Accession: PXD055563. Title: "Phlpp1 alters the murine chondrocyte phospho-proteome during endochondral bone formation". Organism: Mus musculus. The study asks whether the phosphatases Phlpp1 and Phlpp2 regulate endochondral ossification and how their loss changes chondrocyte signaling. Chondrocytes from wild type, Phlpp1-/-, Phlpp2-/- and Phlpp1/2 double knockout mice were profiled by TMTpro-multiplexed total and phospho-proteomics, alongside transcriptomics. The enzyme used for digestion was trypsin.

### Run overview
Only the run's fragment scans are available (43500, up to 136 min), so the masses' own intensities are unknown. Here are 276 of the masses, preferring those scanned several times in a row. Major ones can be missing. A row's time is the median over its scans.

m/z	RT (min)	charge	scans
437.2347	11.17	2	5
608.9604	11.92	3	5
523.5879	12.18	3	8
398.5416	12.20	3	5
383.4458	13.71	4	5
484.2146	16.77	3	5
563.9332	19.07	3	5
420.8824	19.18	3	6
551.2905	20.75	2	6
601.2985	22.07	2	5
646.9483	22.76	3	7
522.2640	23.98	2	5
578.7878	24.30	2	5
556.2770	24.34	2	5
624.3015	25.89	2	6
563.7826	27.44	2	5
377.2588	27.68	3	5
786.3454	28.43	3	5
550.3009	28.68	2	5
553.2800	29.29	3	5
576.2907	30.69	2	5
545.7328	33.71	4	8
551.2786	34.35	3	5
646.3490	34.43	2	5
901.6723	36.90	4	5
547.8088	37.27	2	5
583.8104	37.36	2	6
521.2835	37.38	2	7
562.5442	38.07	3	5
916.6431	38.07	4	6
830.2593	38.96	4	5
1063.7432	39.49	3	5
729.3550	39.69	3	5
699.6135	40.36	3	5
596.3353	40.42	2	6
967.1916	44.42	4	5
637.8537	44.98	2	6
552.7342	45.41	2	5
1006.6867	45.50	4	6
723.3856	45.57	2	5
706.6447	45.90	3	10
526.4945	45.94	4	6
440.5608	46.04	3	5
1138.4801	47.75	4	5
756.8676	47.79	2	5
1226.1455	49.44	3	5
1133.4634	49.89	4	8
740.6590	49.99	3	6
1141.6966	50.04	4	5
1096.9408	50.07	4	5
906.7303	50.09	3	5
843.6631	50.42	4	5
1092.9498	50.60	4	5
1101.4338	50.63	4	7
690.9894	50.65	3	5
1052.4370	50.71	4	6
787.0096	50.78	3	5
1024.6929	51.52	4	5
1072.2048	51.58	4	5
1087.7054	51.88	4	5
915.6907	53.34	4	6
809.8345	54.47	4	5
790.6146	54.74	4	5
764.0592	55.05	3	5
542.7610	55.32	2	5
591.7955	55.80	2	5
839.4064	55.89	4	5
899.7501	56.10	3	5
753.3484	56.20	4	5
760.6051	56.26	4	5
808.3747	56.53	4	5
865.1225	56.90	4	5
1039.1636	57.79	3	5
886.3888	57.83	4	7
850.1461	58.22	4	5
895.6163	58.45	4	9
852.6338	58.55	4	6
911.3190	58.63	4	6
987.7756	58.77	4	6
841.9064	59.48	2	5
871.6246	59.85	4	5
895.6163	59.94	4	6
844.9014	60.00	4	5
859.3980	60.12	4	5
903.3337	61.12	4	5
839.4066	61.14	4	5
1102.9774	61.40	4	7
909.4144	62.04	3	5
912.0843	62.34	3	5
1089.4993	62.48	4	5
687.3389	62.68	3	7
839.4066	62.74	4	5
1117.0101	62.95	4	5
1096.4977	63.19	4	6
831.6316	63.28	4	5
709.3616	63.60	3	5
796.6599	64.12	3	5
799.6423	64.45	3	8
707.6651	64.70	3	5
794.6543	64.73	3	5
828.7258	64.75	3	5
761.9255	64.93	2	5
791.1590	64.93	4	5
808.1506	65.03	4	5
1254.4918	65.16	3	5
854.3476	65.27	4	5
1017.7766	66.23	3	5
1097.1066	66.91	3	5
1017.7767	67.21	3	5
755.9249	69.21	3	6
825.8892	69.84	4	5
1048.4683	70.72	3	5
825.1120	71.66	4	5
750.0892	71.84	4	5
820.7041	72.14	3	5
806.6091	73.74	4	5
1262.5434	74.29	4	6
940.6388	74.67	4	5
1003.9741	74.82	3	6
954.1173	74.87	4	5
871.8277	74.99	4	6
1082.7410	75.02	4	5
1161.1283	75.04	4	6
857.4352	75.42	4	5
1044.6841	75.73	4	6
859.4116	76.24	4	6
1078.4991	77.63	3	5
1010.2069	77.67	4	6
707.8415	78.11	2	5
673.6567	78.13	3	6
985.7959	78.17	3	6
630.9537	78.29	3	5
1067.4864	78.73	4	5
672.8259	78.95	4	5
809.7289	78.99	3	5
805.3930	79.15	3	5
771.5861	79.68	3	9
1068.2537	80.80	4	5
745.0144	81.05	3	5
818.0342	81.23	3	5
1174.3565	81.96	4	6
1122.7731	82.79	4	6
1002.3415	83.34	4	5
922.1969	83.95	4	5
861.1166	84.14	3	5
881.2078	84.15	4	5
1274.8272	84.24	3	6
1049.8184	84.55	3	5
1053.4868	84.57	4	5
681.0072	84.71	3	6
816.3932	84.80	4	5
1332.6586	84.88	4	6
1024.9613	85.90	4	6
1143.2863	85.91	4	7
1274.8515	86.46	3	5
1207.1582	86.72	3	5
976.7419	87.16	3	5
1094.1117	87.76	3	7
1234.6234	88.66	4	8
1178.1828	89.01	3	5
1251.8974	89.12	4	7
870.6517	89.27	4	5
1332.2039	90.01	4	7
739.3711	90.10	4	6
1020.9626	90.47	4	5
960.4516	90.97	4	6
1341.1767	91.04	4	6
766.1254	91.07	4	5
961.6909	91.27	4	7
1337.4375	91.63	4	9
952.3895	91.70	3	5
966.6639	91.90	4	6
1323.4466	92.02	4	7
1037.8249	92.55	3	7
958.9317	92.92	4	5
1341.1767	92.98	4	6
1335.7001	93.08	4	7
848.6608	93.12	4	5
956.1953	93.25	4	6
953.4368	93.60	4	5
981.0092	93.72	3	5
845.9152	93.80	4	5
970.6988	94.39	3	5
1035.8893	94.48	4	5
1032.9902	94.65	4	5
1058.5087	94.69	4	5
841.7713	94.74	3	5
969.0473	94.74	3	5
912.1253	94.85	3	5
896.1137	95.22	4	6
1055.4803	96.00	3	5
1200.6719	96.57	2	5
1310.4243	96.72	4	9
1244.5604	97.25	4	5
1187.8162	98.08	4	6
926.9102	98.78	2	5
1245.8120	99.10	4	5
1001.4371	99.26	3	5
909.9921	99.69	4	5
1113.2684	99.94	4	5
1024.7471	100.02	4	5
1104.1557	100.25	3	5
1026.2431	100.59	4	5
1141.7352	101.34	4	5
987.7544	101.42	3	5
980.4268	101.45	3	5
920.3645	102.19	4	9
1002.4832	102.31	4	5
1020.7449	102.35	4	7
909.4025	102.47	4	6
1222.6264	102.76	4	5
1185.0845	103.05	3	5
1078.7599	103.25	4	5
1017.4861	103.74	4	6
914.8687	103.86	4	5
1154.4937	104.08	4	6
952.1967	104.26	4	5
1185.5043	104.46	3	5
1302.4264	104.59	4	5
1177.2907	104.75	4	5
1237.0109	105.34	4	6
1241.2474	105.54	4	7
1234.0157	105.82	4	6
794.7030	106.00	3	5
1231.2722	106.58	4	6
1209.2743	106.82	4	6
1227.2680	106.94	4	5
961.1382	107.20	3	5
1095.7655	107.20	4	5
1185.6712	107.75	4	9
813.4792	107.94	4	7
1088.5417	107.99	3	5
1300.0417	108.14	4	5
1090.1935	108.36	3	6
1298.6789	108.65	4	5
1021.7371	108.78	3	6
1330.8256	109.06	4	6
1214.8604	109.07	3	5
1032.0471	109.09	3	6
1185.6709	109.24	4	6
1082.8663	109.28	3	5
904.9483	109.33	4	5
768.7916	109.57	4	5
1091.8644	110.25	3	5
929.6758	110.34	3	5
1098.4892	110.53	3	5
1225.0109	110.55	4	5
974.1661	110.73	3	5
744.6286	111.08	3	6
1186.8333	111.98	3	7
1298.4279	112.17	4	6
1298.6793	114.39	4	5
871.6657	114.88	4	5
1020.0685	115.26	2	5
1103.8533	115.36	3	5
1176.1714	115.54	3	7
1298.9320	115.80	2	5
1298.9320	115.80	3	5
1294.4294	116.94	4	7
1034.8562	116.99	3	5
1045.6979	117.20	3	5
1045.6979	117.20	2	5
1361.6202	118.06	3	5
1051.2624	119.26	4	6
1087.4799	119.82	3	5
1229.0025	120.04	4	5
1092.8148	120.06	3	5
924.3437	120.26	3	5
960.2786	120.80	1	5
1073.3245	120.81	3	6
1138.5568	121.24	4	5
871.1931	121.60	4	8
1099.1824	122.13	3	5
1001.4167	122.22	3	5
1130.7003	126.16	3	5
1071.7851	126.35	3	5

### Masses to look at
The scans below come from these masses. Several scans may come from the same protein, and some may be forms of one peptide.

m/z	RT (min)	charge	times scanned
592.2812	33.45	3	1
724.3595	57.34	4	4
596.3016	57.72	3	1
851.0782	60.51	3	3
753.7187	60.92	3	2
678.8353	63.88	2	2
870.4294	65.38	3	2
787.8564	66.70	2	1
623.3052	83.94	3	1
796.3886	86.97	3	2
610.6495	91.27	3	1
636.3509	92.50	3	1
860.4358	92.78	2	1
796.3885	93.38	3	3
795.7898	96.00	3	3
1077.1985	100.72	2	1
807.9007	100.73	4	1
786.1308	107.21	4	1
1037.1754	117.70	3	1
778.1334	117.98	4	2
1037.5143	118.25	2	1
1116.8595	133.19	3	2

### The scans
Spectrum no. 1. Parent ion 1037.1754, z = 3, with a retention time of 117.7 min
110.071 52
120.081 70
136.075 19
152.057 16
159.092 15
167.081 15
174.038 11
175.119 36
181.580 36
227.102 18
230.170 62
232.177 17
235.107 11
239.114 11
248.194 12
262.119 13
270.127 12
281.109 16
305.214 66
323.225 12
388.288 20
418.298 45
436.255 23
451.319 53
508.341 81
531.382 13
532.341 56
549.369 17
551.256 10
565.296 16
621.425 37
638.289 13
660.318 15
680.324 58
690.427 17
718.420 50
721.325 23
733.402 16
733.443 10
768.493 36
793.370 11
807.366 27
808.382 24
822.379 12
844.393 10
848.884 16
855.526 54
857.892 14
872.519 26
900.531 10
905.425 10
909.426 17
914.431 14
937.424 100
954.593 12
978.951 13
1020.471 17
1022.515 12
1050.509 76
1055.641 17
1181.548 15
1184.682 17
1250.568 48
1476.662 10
Candidates, best first:
1. [TMTpro]-MEDQELMS[Phospho]PEHTLETVSFLGK[TMTpro] - high, 98%
Protein: Nestin (Nes, Q6P5H2)
Fragment matches:
- imm(H), 110.071
- imm(F), 120.081
- int. PE, 227.102
- int. SF, 235.107
- int. HT, 239.114
- cleaved tag, 305.214
- b1, 436.255
- y1, 451.319
- y2, 508.341
- b2, 565.296
- y3, 621.425
- b3, 680.324
- y4, 768.493
- b11-H3PO4++, 807.366
- b4, 808.382
- y5, 855.526
- b12-H3PO4++, 857.892
- a5, 909.426
- b13-H3PO4++, 914.431
- b5, 937.424
- y6, 954.593
- b14-H3PO4++, 978.951
- a6, 1022.515
- b6, 1050.509
- y7, 1055.641
- b7, 1181.548
- y8, 1184.682
- b8-H3PO4, 1250.568
- b10-H3PO4, 1476.662

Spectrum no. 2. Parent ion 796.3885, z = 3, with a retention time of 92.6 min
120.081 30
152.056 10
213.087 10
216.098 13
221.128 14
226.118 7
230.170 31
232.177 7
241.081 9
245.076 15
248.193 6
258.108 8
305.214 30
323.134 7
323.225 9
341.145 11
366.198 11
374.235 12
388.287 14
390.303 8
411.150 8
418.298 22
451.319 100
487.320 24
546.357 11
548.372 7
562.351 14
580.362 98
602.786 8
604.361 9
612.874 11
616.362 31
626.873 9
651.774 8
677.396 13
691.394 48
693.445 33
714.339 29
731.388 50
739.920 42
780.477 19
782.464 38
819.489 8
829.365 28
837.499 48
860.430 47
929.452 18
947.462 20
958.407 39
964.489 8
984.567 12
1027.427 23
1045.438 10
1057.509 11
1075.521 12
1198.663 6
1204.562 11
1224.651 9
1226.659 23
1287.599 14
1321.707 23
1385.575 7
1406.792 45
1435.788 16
Candidates, best first:
1. [TMTpro]-S[Phospho]LEDESQETFGSLEK[TMTpro] - high, 99%
Protein: Nestin (Nes, Q6P5H2)
Fragment matches:
- imm(F), 120.081
- int. SQ, 216.098
- int. ED, 245.076
- int. QE, 258.108
- cleaved tag, 305.214
- y1, 451.319
- b2-H3PO4, 487.320
- y2-H2O, 562.351
- y2, 580.362
- b3-H3PO4, 616.362
- y3, 693.445
- b3, 714.339
- b4-H3PO4, 731.388
- y4, 780.477
- y5-H2O, 819.489
- b4, 829.365
- y5, 837.499
- b5-H3PO4, 860.430
- b6-H3PO4, 947.462
- b5, 958.407
- y6, 984.567
- b6-H2O, 1027.427
- b6, 1045.438
- b7-H3PO4, 1075.521
- b8-H3PO4, 1204.562
- b9-H2O, 1385.575

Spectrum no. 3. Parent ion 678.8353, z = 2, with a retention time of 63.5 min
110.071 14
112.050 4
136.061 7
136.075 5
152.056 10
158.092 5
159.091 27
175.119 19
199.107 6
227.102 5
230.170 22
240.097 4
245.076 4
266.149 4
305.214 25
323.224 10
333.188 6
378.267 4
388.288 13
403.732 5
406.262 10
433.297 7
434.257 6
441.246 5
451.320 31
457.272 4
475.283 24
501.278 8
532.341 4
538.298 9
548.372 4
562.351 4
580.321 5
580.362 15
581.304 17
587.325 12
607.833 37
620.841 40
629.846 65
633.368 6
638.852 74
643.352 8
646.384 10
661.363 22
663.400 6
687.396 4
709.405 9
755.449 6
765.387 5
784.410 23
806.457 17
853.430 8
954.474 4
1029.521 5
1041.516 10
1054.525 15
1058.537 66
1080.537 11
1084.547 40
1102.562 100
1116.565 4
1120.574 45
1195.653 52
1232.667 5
Candidates, best first:
1. [TMTpro]-TS[Phospho]WPPATGR - high, 99%
Protein: Rho guanine nucleotide exchange factor 5 (Arhgef5, E9Q7D5)
Fragment matches:
- y1-NH3, 158.092
- imm(W), 159.091
- y1, 175.119
- int. PPA, 266.149
- cleaved tag, 305.214
- y3, 333.188
- a1, 378.267
- b1, 406.262
- b2-H3PO4, 475.283
- y5, 501.278
- y6-H2O, 580.321
- y6-NH3, 581.304
- precursor-H3PO4++, 629.846
- b3-H3PO4, 661.363
- y7, 784.410
- y8-H3PO4, 853.430

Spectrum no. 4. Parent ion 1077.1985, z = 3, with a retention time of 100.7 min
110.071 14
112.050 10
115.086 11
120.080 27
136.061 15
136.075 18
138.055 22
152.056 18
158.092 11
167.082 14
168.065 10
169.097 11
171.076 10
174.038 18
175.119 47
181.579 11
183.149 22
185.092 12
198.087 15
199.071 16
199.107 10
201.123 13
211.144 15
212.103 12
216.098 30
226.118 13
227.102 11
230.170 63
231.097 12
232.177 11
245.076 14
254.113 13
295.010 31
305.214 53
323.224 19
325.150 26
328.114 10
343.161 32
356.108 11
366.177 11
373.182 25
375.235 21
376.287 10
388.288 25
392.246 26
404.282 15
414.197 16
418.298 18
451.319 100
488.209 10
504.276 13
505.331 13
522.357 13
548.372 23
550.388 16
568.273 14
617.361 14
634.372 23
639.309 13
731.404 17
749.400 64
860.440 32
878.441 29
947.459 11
Candidates, best first:
1. [TMTpro]-SLEDES[Phospho]QETFGSLEK[TMTpro]ENLESLR at M+1 - medium, 70%
2. [TMTpro]-SLEDESQETFGS[Phospho]LEK[TMTpro]ENLESLR at M+1 - very low, 15%
3. [TMTpro]-SLEDESQET[Phospho]FGSLEK[TMTpro]ENLESLR at M+1 - very low, 15%
Same sequence; the site is what is uncertain.
Protein: Nestin (Nes, Q6P5H2)
Fragment matches (best match):
- imm(F), 120.080
- y1-NH3, 158.092
- y1, 175.119
- cleaved tag, 305.214
- y3, 375.235
- b1, 392.246
- y4, 504.276
- b2, 505.331
- y5, 617.361
- b3, 634.372
- y6, 731.404
- b4, 749.400
- y7, 860.440
- b5, 878.441
- b6-H3PO4, 947.459

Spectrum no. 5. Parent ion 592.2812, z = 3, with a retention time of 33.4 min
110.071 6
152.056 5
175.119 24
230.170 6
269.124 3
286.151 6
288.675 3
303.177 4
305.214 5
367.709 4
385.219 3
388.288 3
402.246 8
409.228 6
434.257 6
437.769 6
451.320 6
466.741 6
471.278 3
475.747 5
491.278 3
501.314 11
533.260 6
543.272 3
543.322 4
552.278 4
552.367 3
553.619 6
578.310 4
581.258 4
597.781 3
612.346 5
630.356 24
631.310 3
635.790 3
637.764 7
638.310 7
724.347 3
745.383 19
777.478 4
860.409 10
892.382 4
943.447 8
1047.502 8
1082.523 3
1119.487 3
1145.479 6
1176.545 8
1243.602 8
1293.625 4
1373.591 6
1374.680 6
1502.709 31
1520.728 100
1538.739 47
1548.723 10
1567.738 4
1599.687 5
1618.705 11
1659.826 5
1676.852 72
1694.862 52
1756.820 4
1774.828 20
Candidates, best first:
1. [TMTpro]-EGSRT[Phospho]DDEVVQR - high, 98%
Protein: Endoplasmin (Hsp90b1, P08113)
Fragment matches:
- y1, 175.119
- y2-NH3, 286.151
- y2, 303.177
- cleaved tag, 305.214
- b4++, 367.709
- y3-NH3, 385.219
- y3, 402.246
- b5-H3PO4++, 409.228
- b1, 434.257
- b6-H3PO4++, 466.741
- b2, 491.278
- y4, 501.314
- b3, 578.310
- y5-H2O, 612.346
- y5, 630.356
- b8++, 637.764
- b9-H3PO4++, 638.310
- y6, 745.383
- y7, 860.409
- y8-H3PO4, 943.447
- b7-H3PO4, 1047.502
- b7, 1145.479
- b8-H3PO4, 1176.545
- y11-H3PO4, 1243.602
- b9, 1373.591
- b10-H3PO4, 1374.680
- precursor, 1774.828

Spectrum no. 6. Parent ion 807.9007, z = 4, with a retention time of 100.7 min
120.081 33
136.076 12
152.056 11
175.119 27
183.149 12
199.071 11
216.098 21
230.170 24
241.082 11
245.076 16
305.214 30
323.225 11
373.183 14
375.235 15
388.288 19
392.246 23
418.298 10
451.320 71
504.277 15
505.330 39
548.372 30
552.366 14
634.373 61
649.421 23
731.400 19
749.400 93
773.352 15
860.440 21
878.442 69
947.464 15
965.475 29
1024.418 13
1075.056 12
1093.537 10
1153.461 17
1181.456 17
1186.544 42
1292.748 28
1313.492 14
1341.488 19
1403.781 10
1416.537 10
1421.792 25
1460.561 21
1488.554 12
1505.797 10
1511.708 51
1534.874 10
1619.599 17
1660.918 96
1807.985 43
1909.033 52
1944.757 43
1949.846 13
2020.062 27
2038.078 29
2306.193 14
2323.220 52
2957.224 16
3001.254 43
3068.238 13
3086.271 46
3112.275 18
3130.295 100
Compared with scan 2, this peptide measures about 841.43 Da heavier. Shifted by that mass: that scan's y1 to 1292.748 (y8 here), y2 to 1421.792 (y9 here), y3 to 1534.874 (y10 here).
Candidates, best first:
1. [TMTpro]-SLEDESQETFGS[Phospho]LEK[TMTpro]ENLESLR - high, 98%
Protein: Nestin (Nes, Q6P5H2)
Fragment matches:
- imm(F), 120.081
- y1, 175.119
- int. SQ, 216.098
- int. ED, 245.076
- cleaved tag, 305.214
- y3, 375.235
- b1, 392.246
- y4, 504.277
- b2, 505.330
- b3, 634.373
- y6, 731.400
- b4, 749.400
- y7, 860.440
- b5, 878.442
- b6-H2O, 947.464
- b6, 965.475
- b7, 1093.537
- y8, 1292.748
- y9-H2O, 1403.781
- y9, 1421.792
- y10, 1534.874
- y12-H3PO4, 1660.918
- y13-H3PO4, 1807.985
- y14-H3PO4, 1909.033
- y15-H3PO4, 2038.078

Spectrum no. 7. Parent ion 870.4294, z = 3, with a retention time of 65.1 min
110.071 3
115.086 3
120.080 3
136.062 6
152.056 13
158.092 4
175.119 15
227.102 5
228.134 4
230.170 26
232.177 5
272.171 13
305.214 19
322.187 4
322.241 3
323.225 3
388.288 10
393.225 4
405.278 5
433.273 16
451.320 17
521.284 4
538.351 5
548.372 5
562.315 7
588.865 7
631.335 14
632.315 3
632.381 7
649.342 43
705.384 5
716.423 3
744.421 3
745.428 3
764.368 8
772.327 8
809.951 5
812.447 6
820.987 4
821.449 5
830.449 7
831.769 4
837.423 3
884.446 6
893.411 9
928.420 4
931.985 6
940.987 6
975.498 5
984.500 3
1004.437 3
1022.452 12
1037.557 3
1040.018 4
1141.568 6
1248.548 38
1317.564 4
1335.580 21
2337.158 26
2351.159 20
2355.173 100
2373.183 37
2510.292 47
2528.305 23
Candidates, best first:
1. [TMTpro]-QES[Phospho]LK[TMTpro]SPEEEDQQAFR - high, 99%
Protein: Nestin (Nes, Q6P5H2)
Fragment matches:
- imm(F), 120.080
- y1-NH3, 158.092
- y1, 175.119
- int. PE, 227.102
- cleaved tag, 305.214
- y2, 322.187
- y3, 393.225
- a1, 405.278
- b1, 433.273
- y4, 521.284
- b2, 562.315
- b5-H3PO4++, 588.865
- b3-H3PO4, 631.335
- y5-NH3, 632.315
- b6-H3PO4++, 632.381
- y5, 649.342
- b4-H3PO4, 744.421
- b8-H3PO4++, 745.428
- y6, 764.368
- b9-H3PO4++, 809.951
- y12++, 884.446
- y7, 893.411
- b11-H3PO4++, 931.985
- y13++, 940.987
- y14-H3PO4++, 975.498
- y8-H2O, 1004.437
- y8, 1022.452
- y15-H3PO4++, 1040.018
- y10, 1248.548
- y11-H2O, 1317.564
- y11, 1335.580

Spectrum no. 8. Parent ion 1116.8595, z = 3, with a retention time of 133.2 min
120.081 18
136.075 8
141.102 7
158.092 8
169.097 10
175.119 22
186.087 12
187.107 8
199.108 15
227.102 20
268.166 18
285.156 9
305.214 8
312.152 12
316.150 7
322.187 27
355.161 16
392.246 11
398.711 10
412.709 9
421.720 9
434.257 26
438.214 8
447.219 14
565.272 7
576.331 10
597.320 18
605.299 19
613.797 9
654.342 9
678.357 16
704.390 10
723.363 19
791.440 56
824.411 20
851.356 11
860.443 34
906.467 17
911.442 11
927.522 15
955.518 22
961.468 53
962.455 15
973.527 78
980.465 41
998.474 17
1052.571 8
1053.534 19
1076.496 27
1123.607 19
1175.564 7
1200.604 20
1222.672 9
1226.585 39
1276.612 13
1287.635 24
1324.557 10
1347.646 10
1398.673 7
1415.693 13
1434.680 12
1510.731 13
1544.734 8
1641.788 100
Candidates, best first:
1. [TMTpro]-EYGS[Phospho]TSSIDVQGVPEQSFFDILNEFR - medium, 65%
2. [TMTpro]-EYGSTS[Phospho]SIDVQGVPEQSFFDILNEFR - very low, 10%
3. [TMTpro]-EYGST[Phospho]SSIDVQGVPEQSFFDILNEFR - very low, 10%
4. [TMTpro]-EYGSTSS[Phospho]IDVQGVPEQSFFDILNEFR - very low, 10%
Same sequence; the site is what is uncertain.
Protein: Signal-induced proliferation-associated 1-like protein 3 (Sipa1l3, G3X9J0)
Fragment matches (best match):
- imm(F), 120.081
- imm(Y), 136.075
- y1-NH3, 158.092
- y1, 175.119
- int. QG, 186.087
- int. PE-CO, 199.108
- int. PE, 227.102
- int. VQG, 285.156
- cleaved tag, 305.214
- int. SID, 316.150
- y2, 322.187
- int. PEQ, 355.161
- b1, 434.257
- y4, 565.272
- b2, 597.320
- b3, 654.342
- y5, 678.357
- b4-H3PO4, 723.363
- y6, 791.440
- b5-H3PO4, 824.411
- y7, 906.467
- b6-H3PO4, 911.442
- b7-H3PO4, 998.474
- y8, 1053.534
- y9, 1200.604
- b9-H3PO4, 1226.585
- y10, 1287.635
- b9, 1324.557
- y11-NH3, 1398.673
- y11, 1415.693
- b12-H3PO4, 1510.731
- y12, 1544.734
- y13, 1641.788

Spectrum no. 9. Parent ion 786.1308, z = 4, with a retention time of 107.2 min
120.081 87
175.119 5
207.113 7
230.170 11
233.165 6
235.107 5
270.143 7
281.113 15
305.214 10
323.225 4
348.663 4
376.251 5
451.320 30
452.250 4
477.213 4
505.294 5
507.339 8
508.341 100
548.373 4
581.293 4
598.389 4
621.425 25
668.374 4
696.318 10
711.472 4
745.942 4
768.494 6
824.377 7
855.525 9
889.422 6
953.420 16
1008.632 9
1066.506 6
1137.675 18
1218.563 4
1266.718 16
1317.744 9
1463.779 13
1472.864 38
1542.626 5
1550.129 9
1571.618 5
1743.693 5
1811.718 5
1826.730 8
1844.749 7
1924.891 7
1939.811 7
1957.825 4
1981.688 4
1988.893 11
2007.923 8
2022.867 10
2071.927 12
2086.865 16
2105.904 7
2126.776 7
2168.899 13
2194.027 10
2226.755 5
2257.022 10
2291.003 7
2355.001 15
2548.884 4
Relative to scan 1, this peptide measures about 31.99 Da heavier. Shared peaks include that scan's y1, y2, y3, y4 and y5.
Candidates, best first:
1. [TMTpro]-M[Oxidation]EDQELM[Oxidation]S[Phospho]PEHTLETVSFLGK[TMTpro] - fairly high, 95%
Protein: Nestin (Nes, Q6P5H2)
Fragment matches:
- imm(F), 120.081
- int. SF-CO, 207.113
- int. SF, 235.107
- cleaved tag, 305.214
- y1, 451.320
- b1, 452.250
- y2, 508.341
- b2, 581.293
- y3, 621.425
- b3, 696.318
- y4, 768.494
- b4, 824.377
- y5, 855.525
- b5-CH4SO, 889.422
- b5, 953.420
- b6, 1066.506
- b10-CH4SO, 1542.626
- b11, 1743.693
- b12-H2O, 1826.730
- b12, 1844.749
- b13-H2O, 1939.811
- b13, 1957.825
- b14-H3PO4, 1988.893
- b14-CH4SO, 2022.867
- b14, 2086.865

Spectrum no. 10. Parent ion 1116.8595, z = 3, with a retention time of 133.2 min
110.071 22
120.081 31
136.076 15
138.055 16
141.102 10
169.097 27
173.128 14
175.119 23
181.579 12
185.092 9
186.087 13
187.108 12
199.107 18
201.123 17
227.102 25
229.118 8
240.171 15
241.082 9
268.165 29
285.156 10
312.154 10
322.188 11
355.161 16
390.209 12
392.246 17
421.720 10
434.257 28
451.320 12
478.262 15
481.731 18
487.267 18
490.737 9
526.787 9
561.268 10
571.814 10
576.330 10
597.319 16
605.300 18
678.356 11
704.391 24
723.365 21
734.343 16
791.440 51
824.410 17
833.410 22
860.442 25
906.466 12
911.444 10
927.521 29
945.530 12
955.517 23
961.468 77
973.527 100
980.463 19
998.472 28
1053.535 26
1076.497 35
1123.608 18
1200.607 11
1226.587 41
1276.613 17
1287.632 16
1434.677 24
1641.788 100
Candidates, best first:
1. [TMTpro]-EYGSTS[Phospho]SIDVQGVPEQSFFDILNEFR - low, 40%
2. [TMTpro]-EYGSTSS[Phospho]IDVQGVPEQSFFDILNEFR - very low, 30%
3. [TMTpro]-EYGS[Phospho]TSSIDVQGVPEQSFFDILNEFR - very low, 20%
4. [TMTpro]-EYGST[Phospho]SSIDVQGVPEQSFFDILNEFR - very low, 5%
Same sequence; the site is what is uncertain.
Protein: Signal-induced proliferation-associated 1-like protein 3 (Sipa1l3, G3X9J0)
Fragment matches (best match):
- imm(F), 120.081
- imm(Y), 136.076
- y1, 175.119
- int. VQG, 285.156
- y2, 322.188
- int. PEQ, 355.161
- b1, 434.257
- b2, 597.319
- y5, 678.356
- b4-H2O, 723.365
- y6, 791.440
- b5-H2O, 824.410
- y7, 906.466
- b6-H3PO4, 911.444
- b7-H3PO4, 998.472
- y8, 1053.535
- y9, 1200.607
- b9-H3PO4, 1226.587
- y10, 1287.632
- y13, 1641.788

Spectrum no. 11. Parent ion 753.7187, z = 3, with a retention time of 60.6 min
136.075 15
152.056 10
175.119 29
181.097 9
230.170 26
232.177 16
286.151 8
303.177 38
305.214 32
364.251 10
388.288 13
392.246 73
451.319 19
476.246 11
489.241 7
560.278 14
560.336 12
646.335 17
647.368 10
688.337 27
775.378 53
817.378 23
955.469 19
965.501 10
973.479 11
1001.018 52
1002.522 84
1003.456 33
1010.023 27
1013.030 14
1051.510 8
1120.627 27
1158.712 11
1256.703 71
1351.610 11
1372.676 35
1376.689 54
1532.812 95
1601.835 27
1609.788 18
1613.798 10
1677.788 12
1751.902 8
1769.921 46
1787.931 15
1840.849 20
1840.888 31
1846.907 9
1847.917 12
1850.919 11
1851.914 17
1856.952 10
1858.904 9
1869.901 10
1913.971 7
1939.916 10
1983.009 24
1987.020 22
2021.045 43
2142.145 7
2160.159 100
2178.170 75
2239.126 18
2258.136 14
Candidates, best first:
1. [TMTpro]-SPAS[Phospho]PK[TMTpro]WEQAGEQR - high, 99%
Protein: Nestin (Nes, Q6P5H2)
Fragment matches:
- y1, 175.119
- y2-NH3, 286.151
- y2, 303.177
- cleaved tag, 305.214
- a1, 364.251
- b1, 392.246
- y4, 489.241
- y5, 560.278
- b3, 560.336
- y6, 688.337
- y7, 817.378
- y8, 1003.456
- b6-H3PO4, 1158.712
- y10, 1532.812
- y11-H3PO4, 1601.835
- y13-H3PO4, 1769.921

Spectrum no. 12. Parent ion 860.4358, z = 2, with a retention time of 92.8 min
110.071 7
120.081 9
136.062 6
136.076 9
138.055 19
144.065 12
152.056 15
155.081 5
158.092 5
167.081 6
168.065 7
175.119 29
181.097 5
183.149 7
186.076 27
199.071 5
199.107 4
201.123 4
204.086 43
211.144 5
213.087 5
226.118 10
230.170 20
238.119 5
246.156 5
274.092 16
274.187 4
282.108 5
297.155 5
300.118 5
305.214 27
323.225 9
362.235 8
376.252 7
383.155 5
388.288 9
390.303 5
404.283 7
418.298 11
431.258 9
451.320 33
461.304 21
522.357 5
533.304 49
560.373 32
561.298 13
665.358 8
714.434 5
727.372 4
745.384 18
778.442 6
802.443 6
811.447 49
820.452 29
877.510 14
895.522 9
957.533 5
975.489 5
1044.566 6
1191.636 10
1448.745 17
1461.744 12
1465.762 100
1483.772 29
Candidates, best first:
1. [TMTpro]-GS[Phospho]FSLVPDSTVAR - high, 99%
Protein: Rho guanine nucleotide exchange factor 5 (Arhgef5, E9Q7D5)
Fragment matches:
- imm(F), 120.081
- y1-NH3, 158.092
- y1, 175.119
- y2, 246.156
- int. PDS-H2O, 282.108
- int. PDS, 300.118
- cleaved tag, 305.214
- b1, 362.235
- b2-H3PO4, 431.258
- y5, 533.304
- b4-H3PO4, 665.358
- y7-H2O, 727.372
- y7, 745.384
- b5-H3PO4, 778.442
- precursor-H3PO4++, 811.447
- b6-H3PO4, 877.510
- y9, 957.533
- b6, 975.489
- y10, 1044.566
- y11, 1191.636

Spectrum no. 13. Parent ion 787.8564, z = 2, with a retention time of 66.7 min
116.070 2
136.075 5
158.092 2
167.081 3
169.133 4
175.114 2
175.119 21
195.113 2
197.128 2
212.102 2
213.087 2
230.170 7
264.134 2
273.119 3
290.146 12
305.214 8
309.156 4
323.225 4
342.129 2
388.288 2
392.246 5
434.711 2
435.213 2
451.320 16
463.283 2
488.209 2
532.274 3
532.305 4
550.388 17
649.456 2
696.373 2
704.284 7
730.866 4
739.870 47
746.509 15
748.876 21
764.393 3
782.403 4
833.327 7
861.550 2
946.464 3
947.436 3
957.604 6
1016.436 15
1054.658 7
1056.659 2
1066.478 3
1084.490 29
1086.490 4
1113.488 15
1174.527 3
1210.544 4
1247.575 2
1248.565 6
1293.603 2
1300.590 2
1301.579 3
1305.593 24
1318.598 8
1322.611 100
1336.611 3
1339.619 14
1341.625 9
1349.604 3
Candidates, best first:
1. [TMTpro]-SAS[Phospho]YSYLEDR - low, 50%
2. [TMTpro]-SASYS[Phospho]YLEDR - very low, 20%
3. [TMTpro]-SASYSY[Phospho]LEDR - very low, 10%
4. [TMTpro]-SASY[Phospho]SYLEDR - very low, 5%
Same sequence; the site is what is uncertain.
Protein: Protein phosphatase 1 regulatory subunit 12A (Ppp1r12a, Q9DBR7)
Fragment matches (best match):
- imm(Y), 136.075
- y1-NH3, 158.092
- y1, 175.119
- y2-NH3, 273.119
- y2, 290.146
- cleaved tag, 305.214
- b1, 392.246
- b2, 463.283
- y4, 532.274
- b3-H3PO4, 532.305
- b5-H3PO4, 782.403

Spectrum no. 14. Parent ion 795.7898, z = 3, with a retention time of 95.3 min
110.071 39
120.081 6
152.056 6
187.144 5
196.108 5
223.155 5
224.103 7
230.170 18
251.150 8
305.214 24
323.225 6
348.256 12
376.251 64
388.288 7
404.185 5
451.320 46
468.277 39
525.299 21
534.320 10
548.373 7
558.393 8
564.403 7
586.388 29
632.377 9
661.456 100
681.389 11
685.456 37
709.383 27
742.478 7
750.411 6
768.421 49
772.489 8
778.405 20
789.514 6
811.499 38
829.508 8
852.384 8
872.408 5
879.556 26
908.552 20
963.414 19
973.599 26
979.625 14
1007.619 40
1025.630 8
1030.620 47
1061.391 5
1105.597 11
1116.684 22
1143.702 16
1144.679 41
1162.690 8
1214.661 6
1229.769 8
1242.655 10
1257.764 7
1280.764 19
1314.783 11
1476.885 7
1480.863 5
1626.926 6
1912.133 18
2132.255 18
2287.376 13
Candidates, best first:
1. [TMTpro]-APLVGS[Phospho]PVHLGPSQPLK[TMTpro] - high, 99%
Protein: Nestin (Nes, Q6P5H2)
Fragment matches:
- imm(H), 110.071
- int. HL-CO, 223.155
- int. HL, 251.150
- cleaved tag, 305.214
- a1, 348.256
- b1, 376.251
- y1, 451.320
- a3, 558.393
- y2, 564.403
- b3, 586.388
- y9-NH3++, 632.377
- y3, 661.456
- b4, 685.456
- b5, 742.478
- y4-NH3, 772.489
- y4, 789.514
- b6-H3PO4, 811.499
- b7-H3PO4, 908.552
- y6, 973.599
- b8-H3PO4, 1007.619
- y7, 1030.620
- b8, 1105.597
- y8, 1143.702
- b9-H3PO4, 1144.679
- a9, 1214.661
- b9, 1242.655
- b10-H3PO4, 1257.764
- y9, 1280.764
- b11-H3PO4, 1314.783
- y11, 1476.885
- b14-H3PO4, 1626.926
- y16-H3PO4, 1912.133

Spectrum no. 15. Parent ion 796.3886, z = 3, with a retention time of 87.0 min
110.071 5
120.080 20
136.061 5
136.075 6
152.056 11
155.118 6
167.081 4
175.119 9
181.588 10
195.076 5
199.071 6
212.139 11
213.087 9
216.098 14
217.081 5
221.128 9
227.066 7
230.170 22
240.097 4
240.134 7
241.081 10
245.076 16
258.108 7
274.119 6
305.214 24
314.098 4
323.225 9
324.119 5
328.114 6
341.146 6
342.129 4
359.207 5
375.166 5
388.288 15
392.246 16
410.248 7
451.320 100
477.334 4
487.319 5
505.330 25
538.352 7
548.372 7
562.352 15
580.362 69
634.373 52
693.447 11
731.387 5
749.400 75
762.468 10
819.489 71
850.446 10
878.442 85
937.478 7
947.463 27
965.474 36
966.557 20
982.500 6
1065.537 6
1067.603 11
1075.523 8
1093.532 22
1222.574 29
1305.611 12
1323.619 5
The same precursor as scan 2, but 6 min earlier. A modification may sit on another residue here, which would move the fragments between the two sites. Recurring here: that scan's y1, y2 and y3.
Candidates, best first:
1. [TMTpro]-SLEDESQETFGS[Phospho]LEK[TMTpro] - high, 99%
Protein: Nestin (Nes, Q6P5H2)
Fragment matches:
- imm(F), 120.080
- int. ES-H2O, 199.071
- int. SQ, 216.098
- int. ES, 217.081
- int. ED-H2O, 227.066
- int. QE-H2O, 240.097
- int. ED, 245.076
- int. QE, 258.108
- cleaved tag, 305.214
- b1, 392.246
- y5-H3PO4++, 410.248
- y1, 451.320
- a2, 477.334
- b2-H2O, 487.319
- b2, 505.330
- y2-H2O, 562.352
- y2, 580.362
- b3, 634.373
- y3, 693.447
- b4-H2O, 731.387
- b4, 749.400
- y4-H3PO4, 762.468
- y5-H3PO4, 819.489
- a5, 850.446
- b5, 878.442
- a6, 937.478
- b6-H2O, 947.463
- b6, 965.474
- y6-H3PO4, 966.557
- a7, 1065.537
- y7-H3PO4, 1067.603
- b7-H2O, 1075.523
- b7, 1093.532
- b8, 1222.574
- b9-H2O, 1305.611
- b9, 1323.619

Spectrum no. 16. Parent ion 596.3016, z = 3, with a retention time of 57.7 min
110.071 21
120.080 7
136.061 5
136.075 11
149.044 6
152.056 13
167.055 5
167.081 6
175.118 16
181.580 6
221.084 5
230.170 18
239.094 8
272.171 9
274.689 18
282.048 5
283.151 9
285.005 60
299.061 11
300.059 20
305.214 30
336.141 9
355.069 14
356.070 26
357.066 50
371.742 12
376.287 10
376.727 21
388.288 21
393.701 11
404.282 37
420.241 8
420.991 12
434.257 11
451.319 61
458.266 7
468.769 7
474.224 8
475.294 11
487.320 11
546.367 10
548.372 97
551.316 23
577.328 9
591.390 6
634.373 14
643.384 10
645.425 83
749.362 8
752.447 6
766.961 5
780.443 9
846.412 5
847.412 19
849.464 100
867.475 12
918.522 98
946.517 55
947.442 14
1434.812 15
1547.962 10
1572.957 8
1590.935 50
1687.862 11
Candidates, best first: unassigned

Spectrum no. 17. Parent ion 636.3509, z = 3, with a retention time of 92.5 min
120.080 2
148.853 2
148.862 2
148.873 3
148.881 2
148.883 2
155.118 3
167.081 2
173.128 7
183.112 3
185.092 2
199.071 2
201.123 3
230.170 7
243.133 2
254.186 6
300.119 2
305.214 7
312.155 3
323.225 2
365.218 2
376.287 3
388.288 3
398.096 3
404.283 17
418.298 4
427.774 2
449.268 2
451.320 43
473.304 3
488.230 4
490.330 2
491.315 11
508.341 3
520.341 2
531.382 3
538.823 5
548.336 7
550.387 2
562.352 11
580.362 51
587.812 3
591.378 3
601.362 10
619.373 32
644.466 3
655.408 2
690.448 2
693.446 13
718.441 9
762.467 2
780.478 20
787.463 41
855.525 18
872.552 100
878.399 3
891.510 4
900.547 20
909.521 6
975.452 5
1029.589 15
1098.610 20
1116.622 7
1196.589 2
Candidates, best first:
1. [TMTpro]-VSQVS[Phospho]LESLEK[TMTpro] - high, 99%
Protein: Nestin (Nes, Q6P5H2)
Fragment matches:
- int. SL-CO, 173.128
- int. SL-H2O, 183.112
- int. SL, 201.123
- int. LE, 243.133
- cleaved tag, 305.214
- a1, 376.287
- b1, 404.283
- y1, 451.320
- b2-H2O, 473.304
- b2, 491.315
- y2-H2O, 562.352
- y2, 580.362
- a3, 591.378
- b3-H2O, 601.362
- b3, 619.373
- a4, 690.448
- y3, 693.446
- b4, 718.441
- y4-H2O, 762.467
- y4, 780.478
- b5-H3PO4, 787.463
- y5-H2O, 891.510
- b6-H3PO4, 900.547
- y5, 909.521
- b7-H3PO4, 1029.589
- b8-H3PO4, 1116.622
- b8-H2O, 1196.589

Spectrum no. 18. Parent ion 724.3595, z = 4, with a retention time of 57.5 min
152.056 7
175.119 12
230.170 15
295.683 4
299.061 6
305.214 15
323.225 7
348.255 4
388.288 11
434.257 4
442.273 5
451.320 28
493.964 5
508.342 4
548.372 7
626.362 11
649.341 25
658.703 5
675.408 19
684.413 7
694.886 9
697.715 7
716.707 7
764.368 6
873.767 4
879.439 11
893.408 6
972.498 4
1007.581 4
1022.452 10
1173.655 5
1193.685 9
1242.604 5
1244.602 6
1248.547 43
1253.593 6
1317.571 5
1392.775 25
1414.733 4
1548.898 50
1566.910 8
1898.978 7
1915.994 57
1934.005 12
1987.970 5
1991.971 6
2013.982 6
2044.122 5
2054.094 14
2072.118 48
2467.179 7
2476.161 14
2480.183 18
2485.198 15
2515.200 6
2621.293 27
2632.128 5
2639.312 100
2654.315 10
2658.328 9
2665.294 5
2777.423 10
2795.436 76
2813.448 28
Compared with scan 7, this peptide measures about 285.14 Da heavier. The peaks in common include that scan's y1, y5, y6, y7, y8 and y10.
Candidates, best first:
1. [TMTpro]-ERQESLK[TMTpro]S[Phospho]PEEEDQQAFR - fairly high, 90%
2. [TMTpro]-ERQES[Phospho]LK[TMTpro]SPEEEDQQAFR - very low, 5%
Same sequence; the site is what is uncertain.
Protein: Nestin (Nes, Q6P5H2)
Fragment matches (best match):
- y1, 175.119
- b2++, 295.683
- cleaved tag, 305.214
- b1, 434.257
- b7+++, 493.964
- y5, 649.341
- y6, 764.368
- y7, 893.408
- y8, 1022.452
- b15-H2O++, 1242.604
- y10, 1248.547
- y11-H3PO4, 1317.571
- b8-H3PO4, 1548.898

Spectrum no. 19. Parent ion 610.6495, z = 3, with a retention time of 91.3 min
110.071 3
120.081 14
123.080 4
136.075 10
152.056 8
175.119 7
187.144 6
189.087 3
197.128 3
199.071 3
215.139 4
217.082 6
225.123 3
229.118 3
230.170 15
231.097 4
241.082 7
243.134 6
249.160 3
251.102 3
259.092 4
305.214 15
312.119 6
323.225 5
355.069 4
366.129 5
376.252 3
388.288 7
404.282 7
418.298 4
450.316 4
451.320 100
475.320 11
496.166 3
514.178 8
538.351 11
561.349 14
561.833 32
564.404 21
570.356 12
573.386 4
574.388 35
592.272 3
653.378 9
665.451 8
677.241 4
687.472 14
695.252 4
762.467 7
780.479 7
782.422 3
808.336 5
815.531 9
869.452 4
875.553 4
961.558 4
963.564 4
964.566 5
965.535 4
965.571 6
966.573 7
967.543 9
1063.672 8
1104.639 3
Candidates, best first:
1. EEASDYLELDTIK[TMTpro] - high, 99%
Protein: Endoplasmin (Hsp90b1, P08113)
Fragment matches:
- imm(Y), 136.075
- a2, 231.097
- b2-H2O, 241.082
- b2, 259.092
- cleaved tag, 305.214
- b3-H2O, 312.119
- int. SDY, 366.129
- y1, 451.320
- b5-H2O, 514.178
- y2, 564.404
- y3, 665.451
- b6-H2O, 677.241
- b6, 695.252
- y4-H2O, 762.467
- y4, 780.479
- b7, 808.336
- y5-H2O, 875.553

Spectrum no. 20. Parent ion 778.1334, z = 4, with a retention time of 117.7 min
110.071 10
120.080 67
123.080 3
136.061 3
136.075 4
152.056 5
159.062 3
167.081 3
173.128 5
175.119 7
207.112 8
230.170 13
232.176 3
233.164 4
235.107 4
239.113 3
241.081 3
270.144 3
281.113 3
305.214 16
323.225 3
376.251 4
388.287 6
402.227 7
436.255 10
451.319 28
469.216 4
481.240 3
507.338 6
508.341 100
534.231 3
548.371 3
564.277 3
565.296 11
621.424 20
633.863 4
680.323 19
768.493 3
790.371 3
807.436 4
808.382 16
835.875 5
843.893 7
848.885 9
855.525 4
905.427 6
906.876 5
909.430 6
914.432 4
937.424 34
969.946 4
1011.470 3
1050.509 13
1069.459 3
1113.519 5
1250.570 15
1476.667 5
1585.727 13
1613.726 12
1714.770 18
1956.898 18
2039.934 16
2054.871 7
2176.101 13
The same neutral mass as scan 1, in a different charge state and at about the same time. Recurring here: scan 1's b4, b5, b6, y1, y2, y3, y4 and y5.
Candidates, best first:
1. [TMTpro]-MEDQELMS[Phospho]PEHTLETVSFLGK[TMTpro] - high, 99%
Protein: Nestin (Nes, Q6P5H2)
Fragment matches:
- imm(H), 110.071
- imm(F), 120.080
- int. SF-CO, 207.112
- int. SF, 235.107
- int. HT, 239.113
- cleaved tag, 305.214
- b1, 436.255
- y1, 451.319
- int. EHTL, 481.240
- y2, 508.341
- b2, 565.296
- y3, 621.424
- b3, 680.323
- y4, 768.493
- b4-H2O, 790.371
- b4, 808.382
- y5, 855.525
- b12++, 906.876
- a5, 909.430
- b13-H3PO4++, 914.432
- b5, 937.424
- b6, 1050.509
- b15-H2O++, 1069.459
- b8-H3PO4, 1250.570
- b10-H3PO4, 1476.667
- b11-H3PO4, 1613.726
- b12-H3PO4, 1714.770
- b14-H3PO4, 1956.898
- b14, 2054.871

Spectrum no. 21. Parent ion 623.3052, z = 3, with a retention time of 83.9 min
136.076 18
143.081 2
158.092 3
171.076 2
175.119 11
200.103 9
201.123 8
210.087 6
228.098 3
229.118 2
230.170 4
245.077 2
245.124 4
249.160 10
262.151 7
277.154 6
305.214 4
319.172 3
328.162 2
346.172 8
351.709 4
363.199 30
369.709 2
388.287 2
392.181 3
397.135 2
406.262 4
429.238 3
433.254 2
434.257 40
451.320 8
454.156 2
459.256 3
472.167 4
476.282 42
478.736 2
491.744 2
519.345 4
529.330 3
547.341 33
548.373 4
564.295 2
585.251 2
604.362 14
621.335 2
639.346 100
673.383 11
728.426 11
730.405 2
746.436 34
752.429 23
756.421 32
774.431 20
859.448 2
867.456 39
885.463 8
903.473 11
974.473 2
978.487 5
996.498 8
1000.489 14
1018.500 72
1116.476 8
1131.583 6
Candidates, best first:
1. [TMTpro]-ELGS[Phospho]TEDIYITSR - fairly high, 85%
2. [TMTpro]-ELGST[Phospho]EDIYITSR - very low, 15%
Same sequence; the site is what is uncertain.
Protein: Disheveled-associated activator of morphogenesis 2 (Daam2, Q80U19)
Fragment matches (best match):
- imm(Y), 136.076
- y1-NH3, 158.092
- y1, 175.119
- int. DI-CO, 201.123
- int. DI, 229.118
- int. ED, 245.077
- y2-NH3, 245.124
- int. IY-CO, 249.160
- y2, 262.151
- int. IY, 277.154
- cleaved tag, 305.214
- y3-NH3, 346.172
- y3, 363.199
- int. DIY, 392.181
- a1, 406.262
- b1, 434.257
- y4-NH3, 459.256
- y4, 476.282
- a2, 519.345
- b2-H2O, 529.330
- b2, 547.341
- b3, 604.362
- y5-H2O, 621.335
- y5, 639.346
- b4-H3PO4, 673.383
- y6, 752.429
- b5-H3PO4, 774.431
- y7, 867.456
- b6-H3PO4, 903.473
- y8-H2O, 978.487
- y8, 996.498
- b7-H3PO4, 1018.500
- b7, 1116.476
- b8-H3PO4, 1131.583

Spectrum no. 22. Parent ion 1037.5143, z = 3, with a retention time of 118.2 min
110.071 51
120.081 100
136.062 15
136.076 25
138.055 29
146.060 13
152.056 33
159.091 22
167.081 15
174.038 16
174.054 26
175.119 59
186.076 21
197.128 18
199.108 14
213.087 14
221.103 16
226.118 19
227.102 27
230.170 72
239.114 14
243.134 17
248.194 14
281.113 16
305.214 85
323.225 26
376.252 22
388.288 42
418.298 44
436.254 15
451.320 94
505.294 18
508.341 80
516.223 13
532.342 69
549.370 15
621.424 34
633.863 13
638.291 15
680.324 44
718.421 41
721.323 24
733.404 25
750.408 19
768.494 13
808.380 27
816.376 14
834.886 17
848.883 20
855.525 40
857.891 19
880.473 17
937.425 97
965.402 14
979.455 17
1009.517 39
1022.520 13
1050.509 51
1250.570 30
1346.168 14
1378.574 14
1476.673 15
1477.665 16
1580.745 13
Candidates, best first:
1. [TMTpro]-MEDQELMS[Phospho]PEHTLETVSFLGK[TMTpro] at M+1 - fairly high, 85%
2. [TMTpro]-MEDQELMSPEHT[Phospho]LETVSFLGK[TMTpro] at M+1 - very low, 10%
Same sequence; the site is what is uncertain.
Protein: Nestin (Nes, Q6P5H2)
Fragment matches (best match):
- imm(H), 110.071
- imm(F), 120.081
- cleaved tag, 305.214
- b1, 436.254
- y1, 451.320
- y2, 508.341
- y3, 621.424
- b3, 680.324
- y4, 768.494
- b4, 808.380
- y5, 855.525
- b12-H3PO4++, 857.891
- b5, 937.425
- a6, 1022.520
- b6, 1050.509
- b8-H3PO4, 1250.570
- b10-H3PO4, 1476.673
- b10-H3PO4 13C, 1477.665

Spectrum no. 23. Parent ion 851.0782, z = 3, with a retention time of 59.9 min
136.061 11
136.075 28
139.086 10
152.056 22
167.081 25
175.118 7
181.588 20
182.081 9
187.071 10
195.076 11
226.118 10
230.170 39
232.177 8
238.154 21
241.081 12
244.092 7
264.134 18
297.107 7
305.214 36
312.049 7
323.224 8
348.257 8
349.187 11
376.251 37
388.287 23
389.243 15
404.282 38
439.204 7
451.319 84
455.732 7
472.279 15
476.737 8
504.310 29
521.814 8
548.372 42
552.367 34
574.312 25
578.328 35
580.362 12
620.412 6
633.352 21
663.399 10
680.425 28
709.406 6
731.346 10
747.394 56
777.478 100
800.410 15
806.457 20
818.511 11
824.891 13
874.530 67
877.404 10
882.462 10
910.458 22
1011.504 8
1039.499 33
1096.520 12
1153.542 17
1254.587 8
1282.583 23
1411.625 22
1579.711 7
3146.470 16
Candidates, best first:
1. [TMTpro]-AQENYEGGEEVS[Phospho]PPQTK[TMTpro] - high, 99%
Protein: Ubiquitin carboxyl-terminal hydrolase 9X (Usp9x, P70398)
Fragment matches:
- imm(Y), 136.075
- int. EG, 187.071
- int. PQ, 226.118
- int. EN, 244.092
- cleaved tag, 305.214
- a1, 348.257
- b1, 376.251
- y4++, 389.243
- y1, 451.319
- y6-H3PO4++, 472.279
- b2, 504.310
- y7-H3PO4++, 521.814
- y2, 552.367
- b3, 633.352
- y3-NH3, 663.399
- y3, 680.425
- b4, 747.394
- y4, 777.478
- y5, 874.530
- a5, 882.462
- b5, 910.458
- a6, 1011.504
- b6, 1039.499
- b7, 1096.520
- b8, 1153.542
- a9, 1254.587
- b9, 1282.583
- b10, 1411.625
- b12-H3PO4, 1579.711

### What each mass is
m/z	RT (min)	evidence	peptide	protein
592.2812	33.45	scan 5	[TMTpro]-EGSRT[Phospho]DDEVVQR	Hsp90b1
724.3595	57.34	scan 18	[TMTpro]-ERQESLK[TMTpro]S[Phospho]PEEEDQQAFR (site uncertain)	Nes
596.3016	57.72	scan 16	no label	-
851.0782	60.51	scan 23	[TMTpro]-AQENYEGGEEVS[Phospho]PPQTK[TMTpro]	Usp9x
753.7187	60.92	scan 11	[TMTpro]-SPAS[Phospho]PK[TMTpro]WEQAGEQR	Nes
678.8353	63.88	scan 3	[TMTpro]-TS[Phospho]WPPATGR	Arhgef5
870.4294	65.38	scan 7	[TMTpro]-QES[Phospho]LK[TMTpro]SPEEEDQQAFR	Nes
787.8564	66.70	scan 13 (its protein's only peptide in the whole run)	[TMTpro]-SAS[Phospho]YSYLEDR (site uncertain)	Ppp1r12a (rests on one peptide)
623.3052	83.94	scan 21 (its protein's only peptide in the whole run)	[TMTpro]-ELGS[Phospho]TEDIYITSR (site uncertain)	Daam2 (rests on one peptide)
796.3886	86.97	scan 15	[TMTpro]-SLEDESQETFGS[Phospho]LEK[TMTpro]	Nes
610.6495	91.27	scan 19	EEASDYLELDTIK[TMTpro]	Hsp90b1
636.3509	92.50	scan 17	[TMTpro]-VSQVS[Phospho]LESLEK[TMTpro]	Nes
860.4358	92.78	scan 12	[TMTpro]-GS[Phospho]FSLVPDSTVAR	Arhgef5
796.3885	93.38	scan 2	[TMTpro]-S[Phospho]LEDESQETFGSLEK[TMTpro]	Nes
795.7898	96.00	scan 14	[TMTpro]-APLVGS[Phospho]PVHLGPSQPLK[TMTpro]	Nes
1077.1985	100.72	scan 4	[TMTpro]-SLEDES[Phospho]QETFGSLEK[TMTpro]ENLESLR at M+1 (site uncertain)	Nes
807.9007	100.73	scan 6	[TMTpro]-SLEDESQETFGS[Phospho]LEK[TMTpro]ENLESLR	Nes
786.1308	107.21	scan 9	[TMTpro]-M[Oxidation]EDQELM[Oxidation]S[Phospho]PEHTLETVSFLGK[TMTpro]	Nes
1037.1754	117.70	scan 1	[TMTpro]-MEDQELMS[Phospho]PEHTLETVSFLGK[TMTpro]	Nes
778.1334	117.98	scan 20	[TMTpro]-MEDQELMS[Phospho]PEHTLETVSFLGK[TMTpro]	Nes
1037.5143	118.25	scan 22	[TMTpro]-MEDQELMS[Phospho]PEHTLETVSFLGK[TMTpro] at M+1 (site uncertain)	Nes
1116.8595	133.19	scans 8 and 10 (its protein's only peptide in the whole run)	[TMTpro]-EYGS[Phospho]TSSIDVQGVPEQSFFDILNEFR (site uncertain)	Sipa1l3 (rests on one peptide)

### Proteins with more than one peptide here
- Scans 1, 2, 4, 6, 7, 9, 11, 14, 15, 17, 18, 20 and 22: 8 peptides of Nestin (Nes, Q6P5H2). These scans cover residues 616-636, 724-741, 879-889, 1010-1031, 1562-1575 and 1832-1848 of its 1864 residues.
- Scans 3 and 12: 2 peptides of Rho guanine nucleotide exchange factor 5 (Arhgef5, E9Q7D5). These scans cover residues 759-771 and 882-890 of its 1581 residues.
- Scans 5 and 19: 2 peptides of Endoplasmin (Hsp90b1, P08113). These scans cover residues 40-51 and 253-265 of its 802 residues.